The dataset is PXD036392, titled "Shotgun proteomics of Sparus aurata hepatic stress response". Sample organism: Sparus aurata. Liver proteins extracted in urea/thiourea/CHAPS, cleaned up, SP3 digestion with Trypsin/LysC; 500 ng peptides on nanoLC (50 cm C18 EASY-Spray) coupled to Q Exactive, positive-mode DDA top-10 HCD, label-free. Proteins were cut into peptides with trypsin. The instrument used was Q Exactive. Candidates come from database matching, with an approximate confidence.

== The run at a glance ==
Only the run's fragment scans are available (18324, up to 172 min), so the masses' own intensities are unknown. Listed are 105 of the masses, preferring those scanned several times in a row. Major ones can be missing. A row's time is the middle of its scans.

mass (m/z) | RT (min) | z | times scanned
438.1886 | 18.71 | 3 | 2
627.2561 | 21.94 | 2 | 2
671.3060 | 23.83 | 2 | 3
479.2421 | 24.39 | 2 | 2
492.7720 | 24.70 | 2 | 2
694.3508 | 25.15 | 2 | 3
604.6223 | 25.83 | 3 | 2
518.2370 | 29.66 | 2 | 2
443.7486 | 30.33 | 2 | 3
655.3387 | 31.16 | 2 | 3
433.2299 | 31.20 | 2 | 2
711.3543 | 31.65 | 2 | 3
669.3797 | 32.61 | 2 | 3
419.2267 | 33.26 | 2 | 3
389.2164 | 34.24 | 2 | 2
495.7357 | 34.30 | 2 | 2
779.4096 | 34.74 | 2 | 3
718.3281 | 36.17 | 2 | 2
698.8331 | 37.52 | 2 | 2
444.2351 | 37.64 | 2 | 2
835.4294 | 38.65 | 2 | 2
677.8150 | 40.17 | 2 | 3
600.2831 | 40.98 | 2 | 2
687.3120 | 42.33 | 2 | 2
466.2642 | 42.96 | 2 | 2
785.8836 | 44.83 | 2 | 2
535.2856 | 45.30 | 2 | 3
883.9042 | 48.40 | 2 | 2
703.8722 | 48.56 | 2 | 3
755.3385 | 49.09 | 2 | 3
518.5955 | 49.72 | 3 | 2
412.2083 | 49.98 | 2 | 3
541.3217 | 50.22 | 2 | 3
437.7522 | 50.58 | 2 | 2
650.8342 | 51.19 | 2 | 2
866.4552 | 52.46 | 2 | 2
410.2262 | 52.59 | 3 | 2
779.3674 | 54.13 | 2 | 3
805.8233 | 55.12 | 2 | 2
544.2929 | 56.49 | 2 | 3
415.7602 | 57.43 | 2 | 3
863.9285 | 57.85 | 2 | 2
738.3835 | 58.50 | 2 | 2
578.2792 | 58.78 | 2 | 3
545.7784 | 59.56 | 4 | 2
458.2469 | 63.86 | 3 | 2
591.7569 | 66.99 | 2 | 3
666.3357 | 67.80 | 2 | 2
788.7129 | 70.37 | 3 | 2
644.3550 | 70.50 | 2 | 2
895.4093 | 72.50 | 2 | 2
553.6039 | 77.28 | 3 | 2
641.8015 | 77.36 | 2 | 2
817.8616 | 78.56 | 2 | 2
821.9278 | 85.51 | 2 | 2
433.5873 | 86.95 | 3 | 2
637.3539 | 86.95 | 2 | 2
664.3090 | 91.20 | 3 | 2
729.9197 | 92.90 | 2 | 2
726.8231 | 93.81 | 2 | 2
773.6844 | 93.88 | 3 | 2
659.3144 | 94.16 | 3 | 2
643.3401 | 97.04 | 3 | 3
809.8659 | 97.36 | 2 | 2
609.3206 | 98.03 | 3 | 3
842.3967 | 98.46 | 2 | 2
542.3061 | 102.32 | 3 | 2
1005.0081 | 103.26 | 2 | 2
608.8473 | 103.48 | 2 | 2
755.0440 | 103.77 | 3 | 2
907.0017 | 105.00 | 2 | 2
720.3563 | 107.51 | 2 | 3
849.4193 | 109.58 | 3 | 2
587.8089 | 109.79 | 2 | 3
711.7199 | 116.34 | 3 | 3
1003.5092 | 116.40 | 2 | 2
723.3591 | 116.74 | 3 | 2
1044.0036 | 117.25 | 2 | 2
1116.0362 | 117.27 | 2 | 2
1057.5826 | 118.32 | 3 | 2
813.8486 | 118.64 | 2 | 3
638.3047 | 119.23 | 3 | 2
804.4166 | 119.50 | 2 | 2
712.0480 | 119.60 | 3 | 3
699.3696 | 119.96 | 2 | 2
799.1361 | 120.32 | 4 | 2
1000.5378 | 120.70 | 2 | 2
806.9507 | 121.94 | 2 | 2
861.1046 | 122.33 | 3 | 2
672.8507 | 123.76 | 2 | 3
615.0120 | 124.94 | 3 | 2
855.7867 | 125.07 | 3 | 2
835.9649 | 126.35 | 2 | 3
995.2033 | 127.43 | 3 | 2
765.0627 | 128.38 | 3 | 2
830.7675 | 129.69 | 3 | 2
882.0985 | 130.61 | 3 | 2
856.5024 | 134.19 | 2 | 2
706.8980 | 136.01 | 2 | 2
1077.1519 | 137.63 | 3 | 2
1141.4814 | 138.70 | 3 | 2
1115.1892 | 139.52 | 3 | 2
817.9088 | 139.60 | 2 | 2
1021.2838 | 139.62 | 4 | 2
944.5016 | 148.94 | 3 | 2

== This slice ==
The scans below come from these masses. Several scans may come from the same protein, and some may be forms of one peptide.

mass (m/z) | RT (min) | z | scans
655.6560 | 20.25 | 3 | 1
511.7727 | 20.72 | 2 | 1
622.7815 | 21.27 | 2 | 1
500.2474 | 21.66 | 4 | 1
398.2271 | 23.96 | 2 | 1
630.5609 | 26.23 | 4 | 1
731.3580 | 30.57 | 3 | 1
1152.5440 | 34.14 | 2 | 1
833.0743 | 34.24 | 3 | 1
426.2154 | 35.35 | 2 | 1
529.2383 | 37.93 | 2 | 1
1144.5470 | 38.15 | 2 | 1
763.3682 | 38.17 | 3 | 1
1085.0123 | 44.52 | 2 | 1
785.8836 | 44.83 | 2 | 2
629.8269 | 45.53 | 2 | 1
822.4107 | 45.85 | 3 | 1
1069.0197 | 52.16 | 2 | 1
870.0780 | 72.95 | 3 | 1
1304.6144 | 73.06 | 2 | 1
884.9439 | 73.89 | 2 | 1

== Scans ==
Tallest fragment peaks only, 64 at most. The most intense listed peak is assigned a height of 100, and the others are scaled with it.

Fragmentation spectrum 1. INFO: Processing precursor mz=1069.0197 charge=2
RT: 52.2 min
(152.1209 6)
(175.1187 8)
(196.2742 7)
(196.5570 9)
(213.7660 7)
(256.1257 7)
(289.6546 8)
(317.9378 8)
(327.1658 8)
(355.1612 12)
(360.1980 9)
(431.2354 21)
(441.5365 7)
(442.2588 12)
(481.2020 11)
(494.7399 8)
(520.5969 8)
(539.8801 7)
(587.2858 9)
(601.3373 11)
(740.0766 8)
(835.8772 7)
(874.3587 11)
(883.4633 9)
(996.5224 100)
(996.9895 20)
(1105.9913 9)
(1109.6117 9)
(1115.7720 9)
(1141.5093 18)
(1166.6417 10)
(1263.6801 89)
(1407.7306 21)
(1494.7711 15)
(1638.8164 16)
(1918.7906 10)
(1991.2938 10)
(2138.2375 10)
Leading candidate: GSPGAEGSSGSPGLP(ox)GPQGIAGQR
Confidence: leaning
From: Collagen, type I, alpha 1a (col1a1a, A0A671YMN4), if the peptide is right
Peak identities: 175.1187: y1 +R | 360.1980: y3 +GQ | 431.2354: y4 +A | 601.3373: y6 +GI | 996.5224: y10 | 1109.6117: y11 +L | 1263.6801: y13 +PG | 1407.7306: y15 +GS | 1494.7711: y16 +S | 1638.8164: y18 +GS | 996.9895: y22 2+ | 874.3587: b11 | 1141.5093: b14 +PGL | 481.2020: b6-H2O | 355.1612: int(PGAE)

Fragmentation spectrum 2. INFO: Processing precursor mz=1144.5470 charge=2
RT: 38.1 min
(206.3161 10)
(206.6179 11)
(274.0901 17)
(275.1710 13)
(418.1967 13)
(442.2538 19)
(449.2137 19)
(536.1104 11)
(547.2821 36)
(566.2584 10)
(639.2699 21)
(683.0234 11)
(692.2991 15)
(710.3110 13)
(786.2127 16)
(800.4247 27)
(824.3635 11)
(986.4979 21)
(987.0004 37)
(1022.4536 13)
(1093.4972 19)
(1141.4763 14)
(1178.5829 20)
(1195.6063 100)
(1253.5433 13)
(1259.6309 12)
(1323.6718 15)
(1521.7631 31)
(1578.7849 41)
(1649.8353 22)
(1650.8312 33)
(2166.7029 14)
Leading candidate: GDSGPPGAAGPTGAP(ox)GPQGPVGNTGAK
Confidence: doubtful
From: Collagen, type I, alpha 1a (col1a1a, A0A671YMN4), if the peptide is right
Peak identities: 275.1710: y3 +GAK | 547.2821: y6 +GNT | 800.4247: y9 +GPV | 1195.6063: y13 | 1323.6718: y15 +GA | 1521.7631: y17 +PT | 1578.7849: y18 +G | 1649.8353: y19 +A | 986.4979: y23 2+ | 639.2699: b8 | 710.3110: b9 +A | 1022.4536: b13 | 1093.4972: b14 +A | 1178.5829: y13-NH3 | 692.2991: b9-H2O | 987.0004: y23 2+ 13C | 1650.8312: y19 13C

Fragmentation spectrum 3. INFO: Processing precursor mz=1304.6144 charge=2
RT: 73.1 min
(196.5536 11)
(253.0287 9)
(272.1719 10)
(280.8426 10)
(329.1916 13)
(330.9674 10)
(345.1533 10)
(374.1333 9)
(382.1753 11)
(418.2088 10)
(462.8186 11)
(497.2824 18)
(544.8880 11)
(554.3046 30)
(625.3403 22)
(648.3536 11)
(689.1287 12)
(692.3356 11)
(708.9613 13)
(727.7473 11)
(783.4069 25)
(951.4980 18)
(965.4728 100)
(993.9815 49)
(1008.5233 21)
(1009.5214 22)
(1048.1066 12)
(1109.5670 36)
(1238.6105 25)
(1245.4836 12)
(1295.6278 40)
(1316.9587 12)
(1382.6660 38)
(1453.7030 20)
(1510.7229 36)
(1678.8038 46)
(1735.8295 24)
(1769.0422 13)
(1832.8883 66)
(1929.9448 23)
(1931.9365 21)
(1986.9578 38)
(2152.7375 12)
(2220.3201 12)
Leading candidate: GFTGMQGPPGPAGASGETGPAGTAGPAGPR
Confidence: confident
From: Collagen, type I, alpha 1a (col1a1a, A0A671YMN4)
Peak identities: 272.1719: y2 +PR | 329.1916: y3 +G | 497.2824: y5 +PA | 554.3046: y6 +G | 625.3403: y7 +A | 783.4069: y9 +GT | 951.4980: y11 +PA | 1008.5233: y12 +G | 1109.5670: y13 +T | 1238.6105: y14 +E | 1295.6278: y15 +G | 1382.6660: y16 +S | 1453.7030: y17 +A | 1510.7229: y18 +G | 1678.8038: y20 +PA | 1735.8295: y21 +G | 1832.8883: y22 +P | 1929.9448: y23 +P | 965.4728: y23 2+ | 1986.9578: y24 +G | 993.9815: y24 2+ | 345.1533: b4-H2O | 1009.5214: y12 13C

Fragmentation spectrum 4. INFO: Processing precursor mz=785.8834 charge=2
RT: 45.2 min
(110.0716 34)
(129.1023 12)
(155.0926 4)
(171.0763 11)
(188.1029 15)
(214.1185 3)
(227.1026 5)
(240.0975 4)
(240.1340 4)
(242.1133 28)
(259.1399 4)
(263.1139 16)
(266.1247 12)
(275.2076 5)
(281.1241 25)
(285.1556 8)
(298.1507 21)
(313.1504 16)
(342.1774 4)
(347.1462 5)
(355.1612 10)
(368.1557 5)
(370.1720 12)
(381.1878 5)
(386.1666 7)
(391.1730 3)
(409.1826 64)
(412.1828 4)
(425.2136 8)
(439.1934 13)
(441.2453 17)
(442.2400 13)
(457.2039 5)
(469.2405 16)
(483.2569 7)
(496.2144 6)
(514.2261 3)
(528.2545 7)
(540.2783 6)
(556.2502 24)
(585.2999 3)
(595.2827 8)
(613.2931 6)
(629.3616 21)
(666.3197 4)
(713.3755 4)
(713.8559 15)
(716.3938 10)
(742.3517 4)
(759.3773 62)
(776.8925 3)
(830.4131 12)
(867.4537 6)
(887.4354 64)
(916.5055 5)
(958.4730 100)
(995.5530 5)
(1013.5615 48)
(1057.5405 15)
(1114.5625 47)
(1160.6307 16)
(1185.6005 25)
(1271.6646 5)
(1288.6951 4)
Leading candidate: GSP(ox)GAAGVAGAP(ox)GFP(ox)GPR
Confidence: leaning
From: Collagen, type I, alpha 1a (col1a1a, A0A671YMN4), if the peptide is right
Peak identities: 442.2400: y4 | 759.3773: y7 +P(ox)GF | 830.4131: y8 +A | 887.4354: y9 +G | 958.4730: y10 +A | 1057.5405: y11 +V | 1114.5625: y12 +G | 1185.6005: y13 +A | 713.8559: y16 2+ +P(ox)GA | 386.1666: b5 | 457.2039: b6 +A | 514.2261: b7 +G | 613.2931: b8 +V | 425.2136: y4-NH3 | 742.3517: y7-NH3 | 240.0975: b3-H2O | 368.1557: b5-H2O | 439.1934: b6-H2O | 496.2144: b7-H2O | 595.2827: b8-H2O | 666.3197: b9-H2O | 585.2999: a8 | 171.0763: int(P(ox)G) | 242.1133: int(P(ox)GA) | 285.1556: int(GVAG) | 313.1504: int(P(ox)GAA) | 370.1720: int(P(ox)GAAG) | 469.2405: int(P(ox)GAAGV)

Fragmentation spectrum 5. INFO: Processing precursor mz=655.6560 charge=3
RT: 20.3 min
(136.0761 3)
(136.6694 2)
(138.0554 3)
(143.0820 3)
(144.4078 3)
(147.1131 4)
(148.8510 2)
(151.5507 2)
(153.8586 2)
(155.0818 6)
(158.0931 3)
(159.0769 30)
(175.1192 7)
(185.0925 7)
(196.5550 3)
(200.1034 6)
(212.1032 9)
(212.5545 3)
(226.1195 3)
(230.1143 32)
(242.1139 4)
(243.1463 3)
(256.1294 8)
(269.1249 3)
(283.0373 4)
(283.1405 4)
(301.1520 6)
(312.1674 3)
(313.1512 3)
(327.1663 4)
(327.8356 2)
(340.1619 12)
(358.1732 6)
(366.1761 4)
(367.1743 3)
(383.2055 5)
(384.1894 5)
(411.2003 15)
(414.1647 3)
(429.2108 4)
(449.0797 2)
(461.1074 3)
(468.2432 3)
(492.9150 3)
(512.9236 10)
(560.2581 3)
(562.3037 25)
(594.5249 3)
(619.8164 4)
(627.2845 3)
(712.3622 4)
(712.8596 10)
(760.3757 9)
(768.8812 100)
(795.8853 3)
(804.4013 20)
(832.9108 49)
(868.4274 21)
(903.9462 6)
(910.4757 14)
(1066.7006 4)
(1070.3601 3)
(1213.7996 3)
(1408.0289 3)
Leading candidate: TGAAGAP(ox)GQDGRP(ox)GPPGSVGAR
Confidence: doubtful
Other candidates: TGAAGAP(ox)GQDGRPGPP(ox)GSVGAR - doubtful
The doubt is over which residue is modified.
From: Collagen, type I, alpha 1a (col1a1a, A0A671YMN4), if the peptide is right
Peak identities for the first candidate: 175.1192: y1 +R | 910.4757: y10 | 562.3037: y12 2+ +GR | 619.8164: y13 2+ +D | 712.3622: y15 2+ +GQ | 768.8812: y16 2+ +P(ox) | 804.4013: y17 2+ +A | 832.9108: y18 2+ +G | 868.4274: y19 2+ +A | 903.9462: y20 2+ +A | 159.0769: b2 +TG | 230.1143: b3 +A | 301.1520: b4 +A | 358.1732: b5 +G | 429.2108: b6 +A | 158.0931: y1-NH3 | 760.3757: y16-NH3 2+ | 795.8853: y17-NH3 2+ | 212.1032: b3-H2O | 283.1405: b4-H2O | 340.1619: b5-H2O | 411.2003: b6-H2O | 143.0820: int(AA) | 155.0818: int(GP) | 185.0925: int(AP(ox)) | 200.1034: int(GAA) | 242.1139: int(GAP(ox)) | 313.1512: int(AGAP(ox)) | 414.1647: int(P(ox)GQD) | 627.2845: int(P(ox)GQDGR)

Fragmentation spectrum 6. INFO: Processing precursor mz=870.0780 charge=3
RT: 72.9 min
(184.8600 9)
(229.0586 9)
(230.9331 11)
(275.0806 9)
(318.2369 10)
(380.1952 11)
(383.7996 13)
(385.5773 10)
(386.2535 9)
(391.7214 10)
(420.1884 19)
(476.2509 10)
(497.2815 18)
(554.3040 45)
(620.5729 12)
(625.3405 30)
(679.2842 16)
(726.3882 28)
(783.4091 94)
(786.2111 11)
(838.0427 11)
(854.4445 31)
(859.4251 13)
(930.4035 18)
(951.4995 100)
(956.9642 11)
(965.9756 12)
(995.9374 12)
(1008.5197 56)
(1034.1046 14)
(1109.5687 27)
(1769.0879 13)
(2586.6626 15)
The same neutral mass as scan 3, at another charge and at about the same time. Shared peaks include that scan's y5, y6, y7, y9, y11, y12 and y13.
Leading candidate: GFTGMQGPPGPAGASGETGPAGTAGPAGPR
Confidence: fairly confident
From: Collagen, type I, alpha 1a (col1a1a, A0A671YMN4)
Peak identities: 497.2815: y5 | 554.3040: y6 +G | 625.3405: y7 +A | 726.3882: y8 +T | 783.4091: y9 +G | 854.4445: y10 +A | 951.4995: y11 +P | 476.2509: y11 2+ | 1008.5197: y12 +G | 1109.5687: y13 +T | 679.2842: b7 | 930.4035: b10 +PPG | 956.9642: y23-NH3 2+ | 380.1952: int(QGPP)

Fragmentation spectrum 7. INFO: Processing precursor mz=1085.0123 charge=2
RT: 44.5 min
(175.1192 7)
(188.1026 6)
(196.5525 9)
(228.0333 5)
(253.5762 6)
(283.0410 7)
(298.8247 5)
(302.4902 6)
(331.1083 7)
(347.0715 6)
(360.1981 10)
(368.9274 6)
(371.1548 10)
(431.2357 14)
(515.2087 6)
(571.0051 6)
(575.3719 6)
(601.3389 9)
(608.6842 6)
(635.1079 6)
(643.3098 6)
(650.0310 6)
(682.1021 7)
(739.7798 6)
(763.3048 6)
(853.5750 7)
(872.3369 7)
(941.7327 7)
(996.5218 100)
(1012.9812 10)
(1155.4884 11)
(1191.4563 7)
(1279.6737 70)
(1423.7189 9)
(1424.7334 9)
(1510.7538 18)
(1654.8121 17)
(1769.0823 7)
Leading candidate: GSP(ox)GAEGSSGSP(ox)GLP(ox)GPQGIAGQR
Confidence: doubtful
From: Collagen, type I, alpha 1a (col1a1a, A0A671YMN4), if the peptide is right
Peak identities: 175.1192: y1 +R | 360.1981: y3 +GQ | 431.2357: y4 +A | 601.3389: y6 +GI | 996.5218: y10 | 1279.6737: y13 +P(ox)GL | 1423.7189: y15 +GS | 1510.7538: y16 +S | 1654.8121: y18 +GS | 1012.9812: y22 2+ | 515.2087: b6 | 872.3369: b11-H2O | 1155.4884: b14-H2O | 371.1548: int(P(ox)GAE) | 1424.7334: y15 13C

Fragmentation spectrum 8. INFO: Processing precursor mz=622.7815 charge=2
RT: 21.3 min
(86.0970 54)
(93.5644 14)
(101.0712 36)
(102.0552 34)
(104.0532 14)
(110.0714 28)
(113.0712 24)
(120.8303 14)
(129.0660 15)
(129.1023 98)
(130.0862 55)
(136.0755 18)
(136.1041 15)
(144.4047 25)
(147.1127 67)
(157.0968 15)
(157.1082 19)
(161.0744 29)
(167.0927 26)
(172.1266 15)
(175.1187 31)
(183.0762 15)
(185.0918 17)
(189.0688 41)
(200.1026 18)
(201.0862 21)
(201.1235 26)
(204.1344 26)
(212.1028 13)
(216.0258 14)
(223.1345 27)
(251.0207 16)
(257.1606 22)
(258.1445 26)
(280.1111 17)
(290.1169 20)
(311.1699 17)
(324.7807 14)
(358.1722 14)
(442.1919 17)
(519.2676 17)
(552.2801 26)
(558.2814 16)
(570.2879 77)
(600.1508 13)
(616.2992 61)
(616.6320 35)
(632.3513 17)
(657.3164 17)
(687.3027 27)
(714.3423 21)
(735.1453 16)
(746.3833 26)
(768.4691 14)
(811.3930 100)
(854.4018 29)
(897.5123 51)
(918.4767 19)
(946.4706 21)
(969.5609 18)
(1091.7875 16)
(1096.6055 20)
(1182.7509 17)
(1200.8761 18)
Leading candidate: GMTGSPGSPGPDGK
Confidence: confident
From: Collagen, type I, alpha 1a (col1a1a, A0A671YMN4)
Peak identities: 147.1127: y1 +K | 204.1344: y2 +G | 570.2879: y6 | 657.3164: y7 +S | 714.3423: y8 +G | 811.3930: y9 +P | 189.0688: b2 +GM | 290.1169: b3 +T | 129.1023: y1-H2O | 130.0862: y1-NH3 | 552.2801: y6-H2O | 161.0744: a2 | 104.0532: immonium M

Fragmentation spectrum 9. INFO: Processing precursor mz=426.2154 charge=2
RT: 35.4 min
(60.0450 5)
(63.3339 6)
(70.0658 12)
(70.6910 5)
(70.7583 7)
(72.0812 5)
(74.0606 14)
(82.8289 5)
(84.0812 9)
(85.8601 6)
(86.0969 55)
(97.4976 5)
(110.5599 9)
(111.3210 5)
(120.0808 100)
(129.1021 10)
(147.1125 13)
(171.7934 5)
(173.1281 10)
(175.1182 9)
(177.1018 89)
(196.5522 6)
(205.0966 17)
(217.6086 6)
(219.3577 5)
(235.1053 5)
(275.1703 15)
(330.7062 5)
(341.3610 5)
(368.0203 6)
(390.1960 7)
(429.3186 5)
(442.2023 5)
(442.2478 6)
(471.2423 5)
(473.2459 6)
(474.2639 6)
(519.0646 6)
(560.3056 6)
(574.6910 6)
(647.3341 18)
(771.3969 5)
Leading candidate: GFSGLDGAK
Confidence: leaning
From: Collagen, type I, alpha 1a (col1a1a, A0A671YMN4), if the peptide is right
Peak identities: 147.1125: y1 +K | 275.1703: y3 +GA | 390.1960: y4 +D | 560.3056: y6 +GL | 647.3341: y7 +S | 205.0966: b2 +GF | 129.1021: y1-H2O | 177.1018: a2 | 235.1053: int(FS) | 60.0450: immonium S | 84.0812: immonium K-NH3 | 86.0969: immonium L/I | 120.0808: immonium F

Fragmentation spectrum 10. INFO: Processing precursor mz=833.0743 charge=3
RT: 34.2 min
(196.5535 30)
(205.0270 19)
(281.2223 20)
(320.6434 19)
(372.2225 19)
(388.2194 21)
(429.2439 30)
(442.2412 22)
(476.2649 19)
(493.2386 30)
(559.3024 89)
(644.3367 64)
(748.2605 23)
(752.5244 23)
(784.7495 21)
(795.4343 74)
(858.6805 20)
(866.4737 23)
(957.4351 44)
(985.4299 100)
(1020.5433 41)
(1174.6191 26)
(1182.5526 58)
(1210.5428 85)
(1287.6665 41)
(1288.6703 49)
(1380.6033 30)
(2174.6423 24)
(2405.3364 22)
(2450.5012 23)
Leading candidate: GDRGETGPSGAPGAP(ox)GPPGAP(ox)GPVGPAGK
Confidence: doubtful
From: Collagen, type I, alpha 1a (col1a1a, A0A671YMN4), if the peptide is right
Peak identities: 372.2225: y4 | 429.2439: y5 +G | 795.4343: y9 | 866.4737: y10 +A | 1020.5433: y12 +PG | 559.3024: y13 2+ +P | 1174.6191: y14 +G | 1287.6665: y15 +P(ox) | 644.3367: y15 2+ | 985.4299: b11 | 1210.5428: b14 +PGA | 1380.6033: b16 +P(ox)G | 957.4351: a11 | 1182.5526: a14 | 493.2386: int(PGAP(ox)GP) | 1288.6703: y15 13C

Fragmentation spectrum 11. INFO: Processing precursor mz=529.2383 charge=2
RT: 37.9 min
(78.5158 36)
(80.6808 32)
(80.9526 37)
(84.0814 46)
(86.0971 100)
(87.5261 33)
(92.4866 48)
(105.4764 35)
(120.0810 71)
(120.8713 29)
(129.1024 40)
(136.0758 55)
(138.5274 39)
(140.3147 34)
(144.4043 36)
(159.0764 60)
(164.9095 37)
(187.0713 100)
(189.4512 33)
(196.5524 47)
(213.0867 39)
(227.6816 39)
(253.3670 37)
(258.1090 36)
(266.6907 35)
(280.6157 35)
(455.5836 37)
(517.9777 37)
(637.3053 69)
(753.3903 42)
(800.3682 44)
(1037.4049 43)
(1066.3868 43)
Leading candidate: DAAYNSFGGR
Confidence: fairly confident
From: RNA helicase (LOC115587515, A0A671TVN7)
Peak identities: 637.3053: y6 | 800.3682: y7 +Y | 187.0713: b2 +DA | 258.1090: b3 +A | 159.0764: a2 | 120.0810: immonium F | 136.0758: immonium Y

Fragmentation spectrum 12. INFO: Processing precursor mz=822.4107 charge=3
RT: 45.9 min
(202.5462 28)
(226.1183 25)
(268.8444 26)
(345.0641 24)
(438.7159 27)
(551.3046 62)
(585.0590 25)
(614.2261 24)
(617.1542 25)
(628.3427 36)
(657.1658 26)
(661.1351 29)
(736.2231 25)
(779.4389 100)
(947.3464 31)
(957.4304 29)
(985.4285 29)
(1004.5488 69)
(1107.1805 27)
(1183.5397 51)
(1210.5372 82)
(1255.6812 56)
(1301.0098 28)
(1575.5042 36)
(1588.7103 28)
Leading candidate: GDRGETGPSGAPGAPGPPGAPGPVGPAGK
Confidence: tentative
From: Collagen, type I, alpha 1a (col1a1a, A0A671YMN4), if the peptide is right
Peak identities: 779.4389: y9 | 1004.5488: y12 +PGA | 551.3046: y13 2+ +P | 1255.6812: y15 +PG | 628.3427: y15 2+ | 985.4285: b11 | 1210.5372: b14 +PGA | 957.4304: a11 | 226.1183: int(GAP)

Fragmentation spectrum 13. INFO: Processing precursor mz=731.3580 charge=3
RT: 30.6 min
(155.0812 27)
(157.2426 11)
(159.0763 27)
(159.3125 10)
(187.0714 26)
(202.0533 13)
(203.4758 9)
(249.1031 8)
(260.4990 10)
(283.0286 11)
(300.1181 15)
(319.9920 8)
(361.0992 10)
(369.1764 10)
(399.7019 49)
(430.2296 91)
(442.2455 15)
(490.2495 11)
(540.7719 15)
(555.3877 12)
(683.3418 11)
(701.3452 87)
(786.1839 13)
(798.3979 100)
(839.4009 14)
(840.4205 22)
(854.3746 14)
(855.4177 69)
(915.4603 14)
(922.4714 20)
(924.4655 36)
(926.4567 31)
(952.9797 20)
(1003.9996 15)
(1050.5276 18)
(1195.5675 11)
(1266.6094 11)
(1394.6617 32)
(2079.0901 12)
Leading candidate: GETGPAGRP(ox)GELGAAGPP(ox)GTPGEK
Confidence: doubtful
From: Collagen, type I, alpha 1a (col1a1a, A0A671YMN4), if the peptide is right
Peak identities: 430.2296: y4 | 701.3452: y7 +P(ox)GT | 798.3979: y8 +P | 399.7019: y8 2+ | 855.4177: y9 +G | 926.4567: y10 +A | 840.4205: y18 2+ | 924.4655: y20 2+ +PA | 952.9797: y21 2+ +G | 187.0714: b2 +GE | 839.4009: b9 | 1195.5675: b13 | 1266.6094: b14 +A | 1394.6617: b16 +AG | 683.3418: y7-H2O | 490.2495: y11-H2O 2+ | 915.4603: y20-H2O 2+ | 159.0763: a2 | 155.0812: int(GP) | 300.1181: int(P(ox)GE) | 369.1764: int(PP(ox)GT)

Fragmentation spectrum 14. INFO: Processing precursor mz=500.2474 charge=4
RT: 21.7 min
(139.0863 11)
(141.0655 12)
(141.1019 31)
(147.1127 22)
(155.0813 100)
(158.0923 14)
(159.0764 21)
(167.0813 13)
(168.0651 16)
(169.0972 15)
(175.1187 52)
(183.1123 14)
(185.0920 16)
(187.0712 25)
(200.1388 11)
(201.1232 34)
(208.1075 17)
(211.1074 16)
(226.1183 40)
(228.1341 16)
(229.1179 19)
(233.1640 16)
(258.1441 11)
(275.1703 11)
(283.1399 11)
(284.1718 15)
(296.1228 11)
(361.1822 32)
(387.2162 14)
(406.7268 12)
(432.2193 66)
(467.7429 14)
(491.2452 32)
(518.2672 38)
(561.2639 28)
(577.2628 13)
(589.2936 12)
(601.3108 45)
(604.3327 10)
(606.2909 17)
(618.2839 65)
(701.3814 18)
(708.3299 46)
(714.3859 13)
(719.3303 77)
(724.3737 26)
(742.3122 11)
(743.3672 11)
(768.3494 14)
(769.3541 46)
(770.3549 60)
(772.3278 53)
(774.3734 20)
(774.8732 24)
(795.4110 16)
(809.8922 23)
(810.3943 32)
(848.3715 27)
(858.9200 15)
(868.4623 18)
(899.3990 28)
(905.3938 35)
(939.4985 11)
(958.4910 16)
Leading candidate: no reliable match

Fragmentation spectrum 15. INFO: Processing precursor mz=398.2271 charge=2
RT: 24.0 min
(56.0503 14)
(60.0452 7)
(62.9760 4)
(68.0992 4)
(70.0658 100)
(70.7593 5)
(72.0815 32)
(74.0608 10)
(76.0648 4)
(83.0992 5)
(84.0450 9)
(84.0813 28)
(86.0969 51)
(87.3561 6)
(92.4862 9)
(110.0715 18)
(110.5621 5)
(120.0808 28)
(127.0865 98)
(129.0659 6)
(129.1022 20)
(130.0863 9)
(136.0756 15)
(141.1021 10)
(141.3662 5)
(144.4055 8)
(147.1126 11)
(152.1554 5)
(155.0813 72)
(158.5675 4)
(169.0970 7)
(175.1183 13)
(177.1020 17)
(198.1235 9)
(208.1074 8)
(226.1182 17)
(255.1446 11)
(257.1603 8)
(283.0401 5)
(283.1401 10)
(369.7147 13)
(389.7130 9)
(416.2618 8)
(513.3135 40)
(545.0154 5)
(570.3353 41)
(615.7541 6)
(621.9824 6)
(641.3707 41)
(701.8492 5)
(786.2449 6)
Leading candidate: GPAGPAGLR
Confidence: confident
From: Collagen, type I, alpha 1a (col1a1a, A0A671YMN4)
Peak identities: 175.1183: y1 +R | 416.2618: y4 +AGL | 513.3135: y5 +P | 257.1603: y5 2+ | 570.3353: y6 +G | 641.3707: y7 +A | 369.7147: y8 2+ +P | 155.0813: b2 +GP | 226.1182: b3 +A | 283.1401: b4 +G | 208.1074: b3-H2O | 127.0865: a2 | 198.1235: a3 | 255.1446: a4 | 389.7130: precursor-NH3 2+ | 129.0659: int(AG) | 141.1021: int(PA-CO) | 169.0970: int(PA) | 70.0658: immonium P | 86.0969: immonium L/I

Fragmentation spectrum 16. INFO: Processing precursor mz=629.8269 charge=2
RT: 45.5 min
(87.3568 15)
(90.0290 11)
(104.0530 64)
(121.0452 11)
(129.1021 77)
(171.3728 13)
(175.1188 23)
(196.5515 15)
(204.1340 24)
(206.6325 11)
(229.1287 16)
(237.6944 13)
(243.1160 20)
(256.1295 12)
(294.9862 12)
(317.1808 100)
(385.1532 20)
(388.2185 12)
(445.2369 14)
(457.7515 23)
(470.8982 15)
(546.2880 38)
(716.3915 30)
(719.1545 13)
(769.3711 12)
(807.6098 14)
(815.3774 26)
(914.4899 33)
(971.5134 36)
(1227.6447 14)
Leading candidate: GVMGPTGLTGAP(ox)GK
Confidence: fairly confident
From: Collagen, type I, alpha 1a (col1a1a, A0A671YMN4)
Peak identities: 204.1340: y2 +GK | 317.1808: y3 +P(ox) | 388.2185: y4 +A | 445.2369: y5 +G | 546.2880: y6 +T | 716.3915: y8 +GL | 914.4899: y10 +PT | 457.7515: y10 2+ | 971.5134: y11 +G | 129.1021: a2 | 256.1295: int(GPT) | 104.0530: immonium M

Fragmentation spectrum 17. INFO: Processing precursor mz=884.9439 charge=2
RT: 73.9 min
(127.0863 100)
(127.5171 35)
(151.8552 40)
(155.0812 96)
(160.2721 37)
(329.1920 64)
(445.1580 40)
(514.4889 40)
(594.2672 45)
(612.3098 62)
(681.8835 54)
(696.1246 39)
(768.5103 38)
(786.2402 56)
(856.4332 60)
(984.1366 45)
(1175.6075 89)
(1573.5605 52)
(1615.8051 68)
Leading candidate: GPPGPMGPPGLAGAPGEPGR
Confidence: fairly confident
From: Collagen, type I, alpha 1a (col1a1a, A0A671YMN4)
Peak identities: 329.1920: y3 +PGR | 612.3098: y6 +PGE | 1175.6075: y13 | 856.4332: y19 2+ | 155.0812: b2 +GP | 594.2672: b7 | 127.0863: a2

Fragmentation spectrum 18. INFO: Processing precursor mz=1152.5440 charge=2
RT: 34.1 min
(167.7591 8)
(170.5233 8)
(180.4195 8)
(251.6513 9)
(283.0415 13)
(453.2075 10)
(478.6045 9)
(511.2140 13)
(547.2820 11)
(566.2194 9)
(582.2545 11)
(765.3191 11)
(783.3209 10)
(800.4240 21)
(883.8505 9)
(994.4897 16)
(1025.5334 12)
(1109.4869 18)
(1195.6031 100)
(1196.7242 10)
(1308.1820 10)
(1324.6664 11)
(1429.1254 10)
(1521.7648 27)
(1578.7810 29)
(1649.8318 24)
Leading candidate: GDSGPP(ox)GAAGPTGAP(ox)GPQGPVGNTGAK
Confidence: doubtful
From: Collagen, type I, alpha 1a (col1a1a, A0A671YMN4), if the peptide is right
Peak identities: 547.2820: y6 | 800.4240: y9 +GPV | 1025.5334: y11 +PQ | 1195.6031: y13 +P(ox)G | 1521.7648: y17 | 1578.7810: y18 +G | 1649.8318: y19 +A | 994.4897: y23 2+ | 783.3209: b10 | 1109.4869: b14 | 566.2194: b7-H2O | 765.3191: b10-H2O | 453.2075: int(P(ox)GPQG)

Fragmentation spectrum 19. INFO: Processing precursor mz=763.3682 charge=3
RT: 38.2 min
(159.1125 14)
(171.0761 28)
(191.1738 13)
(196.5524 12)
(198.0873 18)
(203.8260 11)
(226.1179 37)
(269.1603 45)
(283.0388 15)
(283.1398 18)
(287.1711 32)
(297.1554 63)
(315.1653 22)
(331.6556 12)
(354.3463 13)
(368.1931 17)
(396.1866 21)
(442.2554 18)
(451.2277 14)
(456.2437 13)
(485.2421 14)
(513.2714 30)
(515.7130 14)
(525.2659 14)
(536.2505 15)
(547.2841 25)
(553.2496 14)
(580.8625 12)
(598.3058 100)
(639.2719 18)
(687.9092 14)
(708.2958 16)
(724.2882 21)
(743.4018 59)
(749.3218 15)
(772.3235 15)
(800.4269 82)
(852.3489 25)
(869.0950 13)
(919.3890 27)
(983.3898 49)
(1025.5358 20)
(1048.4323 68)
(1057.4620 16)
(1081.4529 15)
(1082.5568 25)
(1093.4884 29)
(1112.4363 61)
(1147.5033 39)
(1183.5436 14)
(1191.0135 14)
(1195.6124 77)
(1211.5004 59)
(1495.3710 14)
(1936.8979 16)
Leading candidate: GDSGPPGAAGPTGAP(ox)GPQGPVGNTGAK
Confidence: tentative
From: Collagen, type I, alpha 1a (col1a1a, A0A671YMN4), if the peptide is right
Peak identities: 547.2841: y6 | 743.4018: y8 +PV | 800.4269: y9 +G | 1025.5358: y11 +PQ | 513.2714: y11 2+ | 1082.5568: y12 +G | 1195.6124: y13 +P(ox) | 598.3058: y13 2+ | 639.2719: b8 | 1093.4884: b14 | 315.1653: y7-NH3 2+ | 749.3218: b10-H2O | 226.1179: int(PGA) | 283.1398: int(GPQ) | 297.1554: int(PGAA) | 368.1931: int(PVGN) | 396.1866: int(P(ox)GPQ) | 451.2277: int(PPGAAG)

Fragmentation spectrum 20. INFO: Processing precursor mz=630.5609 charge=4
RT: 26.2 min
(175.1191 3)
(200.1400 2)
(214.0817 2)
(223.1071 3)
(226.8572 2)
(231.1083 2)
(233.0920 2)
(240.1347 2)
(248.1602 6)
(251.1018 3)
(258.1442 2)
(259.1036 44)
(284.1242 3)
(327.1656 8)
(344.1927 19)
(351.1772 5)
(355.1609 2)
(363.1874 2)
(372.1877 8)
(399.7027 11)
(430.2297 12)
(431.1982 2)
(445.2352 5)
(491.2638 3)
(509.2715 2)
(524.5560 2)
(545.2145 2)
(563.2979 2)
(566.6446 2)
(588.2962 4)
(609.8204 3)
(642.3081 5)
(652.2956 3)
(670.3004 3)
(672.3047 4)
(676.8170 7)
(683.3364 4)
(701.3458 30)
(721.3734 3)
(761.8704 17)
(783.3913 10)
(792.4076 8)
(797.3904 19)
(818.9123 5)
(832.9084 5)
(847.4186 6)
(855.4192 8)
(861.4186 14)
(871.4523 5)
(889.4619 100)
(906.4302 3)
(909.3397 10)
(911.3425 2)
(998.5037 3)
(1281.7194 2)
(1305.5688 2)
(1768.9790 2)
Leading candidate: GNRGETGPAGRP(ox)GELGAAGPP(ox)GTPGEK
Confidence: doubtful
From: Collagen, type I, alpha 1a (col1a1a, A0A671YMN4), if the peptide is right
Peak identities: 430.2297: y4 | 588.2962: y6 +GT | 701.3458: y7 +P(ox) | 351.1772: y7 2+ | 399.7027: y8 2+ +P | 855.4192: y9 +G | 783.3913: y25 3+ | 672.3047: b7 | 676.8170: b14 2+ | 761.8704: b16 2+ +LG | 797.3904: b17 2+ +A | 832.9084: b18 2+ +A | 861.4186: b19 2+ +G | 258.1442: y2-H2O | 683.3364: y7-H2O | 284.1242: int(PGE) | 327.1656: int(TGPA)

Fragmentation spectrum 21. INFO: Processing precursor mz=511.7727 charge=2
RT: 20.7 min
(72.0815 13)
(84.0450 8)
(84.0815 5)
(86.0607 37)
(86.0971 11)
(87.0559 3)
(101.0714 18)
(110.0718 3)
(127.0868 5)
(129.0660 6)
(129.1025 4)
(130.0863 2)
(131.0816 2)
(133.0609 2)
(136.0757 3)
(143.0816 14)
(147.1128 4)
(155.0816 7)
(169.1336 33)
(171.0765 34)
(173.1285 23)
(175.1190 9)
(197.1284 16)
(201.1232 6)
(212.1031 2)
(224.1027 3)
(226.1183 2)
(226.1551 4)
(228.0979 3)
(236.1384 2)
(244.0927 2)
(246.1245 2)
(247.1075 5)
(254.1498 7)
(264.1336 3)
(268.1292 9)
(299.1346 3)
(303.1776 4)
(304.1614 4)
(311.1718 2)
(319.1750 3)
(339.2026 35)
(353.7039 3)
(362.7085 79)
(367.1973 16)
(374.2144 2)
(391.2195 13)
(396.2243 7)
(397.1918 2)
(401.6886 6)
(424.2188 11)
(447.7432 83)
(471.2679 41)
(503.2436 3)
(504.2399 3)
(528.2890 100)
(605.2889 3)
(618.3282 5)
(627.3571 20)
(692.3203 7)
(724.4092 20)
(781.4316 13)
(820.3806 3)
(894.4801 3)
Leading candidate: GAP(ox)GPVGPAGAR
Confidence: leaning
From: Collagen, type I, alpha 1a (col1a1a, A0A671YMN4), if the peptide is right
Peak identities: 175.1190: y1 +R | 303.1776: y3 +GA | 374.2144: y4 +A | 471.2679: y5 +P | 528.2890: y6 +G | 627.3571: y7 +V | 724.4092: y8 +P | 362.7085: y8 2+ | 781.4316: y9 +G | 391.2195: y9 2+ | 894.4801: y10 +P(ox) | 447.7432: y10 2+ | 129.0660: b2 +GA | 299.1346: b4 +P(ox)G | 224.1027: b3-H2O | 101.0714: a2 | 127.0868: int(GP-CO) | 143.0816: int(P(ox)G-CO) | 155.0816: int(GP) | 169.1336: int(PV-CO) | 171.0765: int(P(ox)G) | 197.1284: int(PV) | 226.1183: int(GPA) | 254.1498: int(GPV) | 268.1292: int(P(ox)GP) | 311.1718: int(GPVG) | 367.1973: int(P(ox)GPV) | 424.2188: int(P(ox)GPVG) | 72.0815: immonium V

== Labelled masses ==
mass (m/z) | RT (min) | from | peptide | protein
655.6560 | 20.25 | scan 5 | TGAAGAP(ox)GQDGRP(ox)GPPGSVGAR (only a guess) | col1a1a, if the peptide is right
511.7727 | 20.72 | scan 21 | GAP(ox)GPVGPAGAR (uncertain) | col1a1a, if the peptide is right
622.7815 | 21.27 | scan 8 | GMTGSPGSPGPDGK | col1a1a
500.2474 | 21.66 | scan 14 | unknown | -
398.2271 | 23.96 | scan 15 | GPAGPAGLR | col1a1a
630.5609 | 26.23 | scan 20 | GNRGETGPAGRP(ox)GELGAAGPP(ox)GTPGEK (only a guess) | col1a1a, if the peptide is right
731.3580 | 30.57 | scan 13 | GETGPAGRP(ox)GELGAAGPP(ox)GTPGEK (only a guess) | col1a1a, if the peptide is right
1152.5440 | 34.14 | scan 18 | GDSGPP(ox)GAAGPTGAP(ox)GPQGPVGNTGAK (only a guess) | col1a1a, if the peptide is right
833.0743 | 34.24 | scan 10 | GDRGETGPSGAPGAP(ox)GPPGAP(ox)GPVGPAGK (only a guess) | col1a1a, if the peptide is right
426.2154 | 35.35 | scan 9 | GFSGLDGAK (uncertain) | col1a1a, if the peptide is right
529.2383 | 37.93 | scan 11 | DAAYNSFGGR | RNA helicase (A0A671TVN7)
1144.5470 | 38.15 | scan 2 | GDSGPPGAAGPTGAP(ox)GPQGPVGNTGAK (only a guess) | col1a1a, if the peptide is right
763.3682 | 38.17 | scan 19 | GDSGPPGAAGPTGAP(ox)GPQGPVGNTGAK (only a guess) | col1a1a, if the peptide is right
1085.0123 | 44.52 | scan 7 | GSP(ox)GAEGSSGSP(ox)GLP(ox)GPQGIAGQR (only a guess) | col1a1a, if the peptide is right
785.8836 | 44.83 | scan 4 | GSP(ox)GAAGVAGAP(ox)GFP(ox)GPR (uncertain) | col1a1a, if the peptide is right
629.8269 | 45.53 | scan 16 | GVMGPTGLTGAP(ox)GK | col1a1a
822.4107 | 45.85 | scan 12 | GDRGETGPSGAPGAPGPPGAPGPVGPAGK (uncertain) | col1a1a, if the peptide is right
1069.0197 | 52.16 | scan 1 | GSPGAEGSSGSPGLP(ox)GPQGIAGQR (uncertain) | col1a1a, if the peptide is right
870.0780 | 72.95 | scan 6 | GFTGMQGPPGPAGASGETGPAGTAGPAGPR | col1a1a
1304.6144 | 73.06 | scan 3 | GFTGMQGPPGPAGASGETGPAGTAGPAGPR | col1a1a
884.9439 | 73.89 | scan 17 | GPPGPMGPPGLAGAPGEPGR | col1a1a

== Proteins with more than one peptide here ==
- Scans 3, 6, 8, 15, 16 and 17: 5 peptides of Collagen, type I, alpha 1a (col1a1a, A0A671YMN4). These scans cover residues 521-534, 581-594, 977-996, 1067-1075 and 1094-1123 of its 1445 residues. Scans 1, 2, 4, 5, 7, 9, 10, 12, 13, 18, 19, 20 and 21 may belong here too.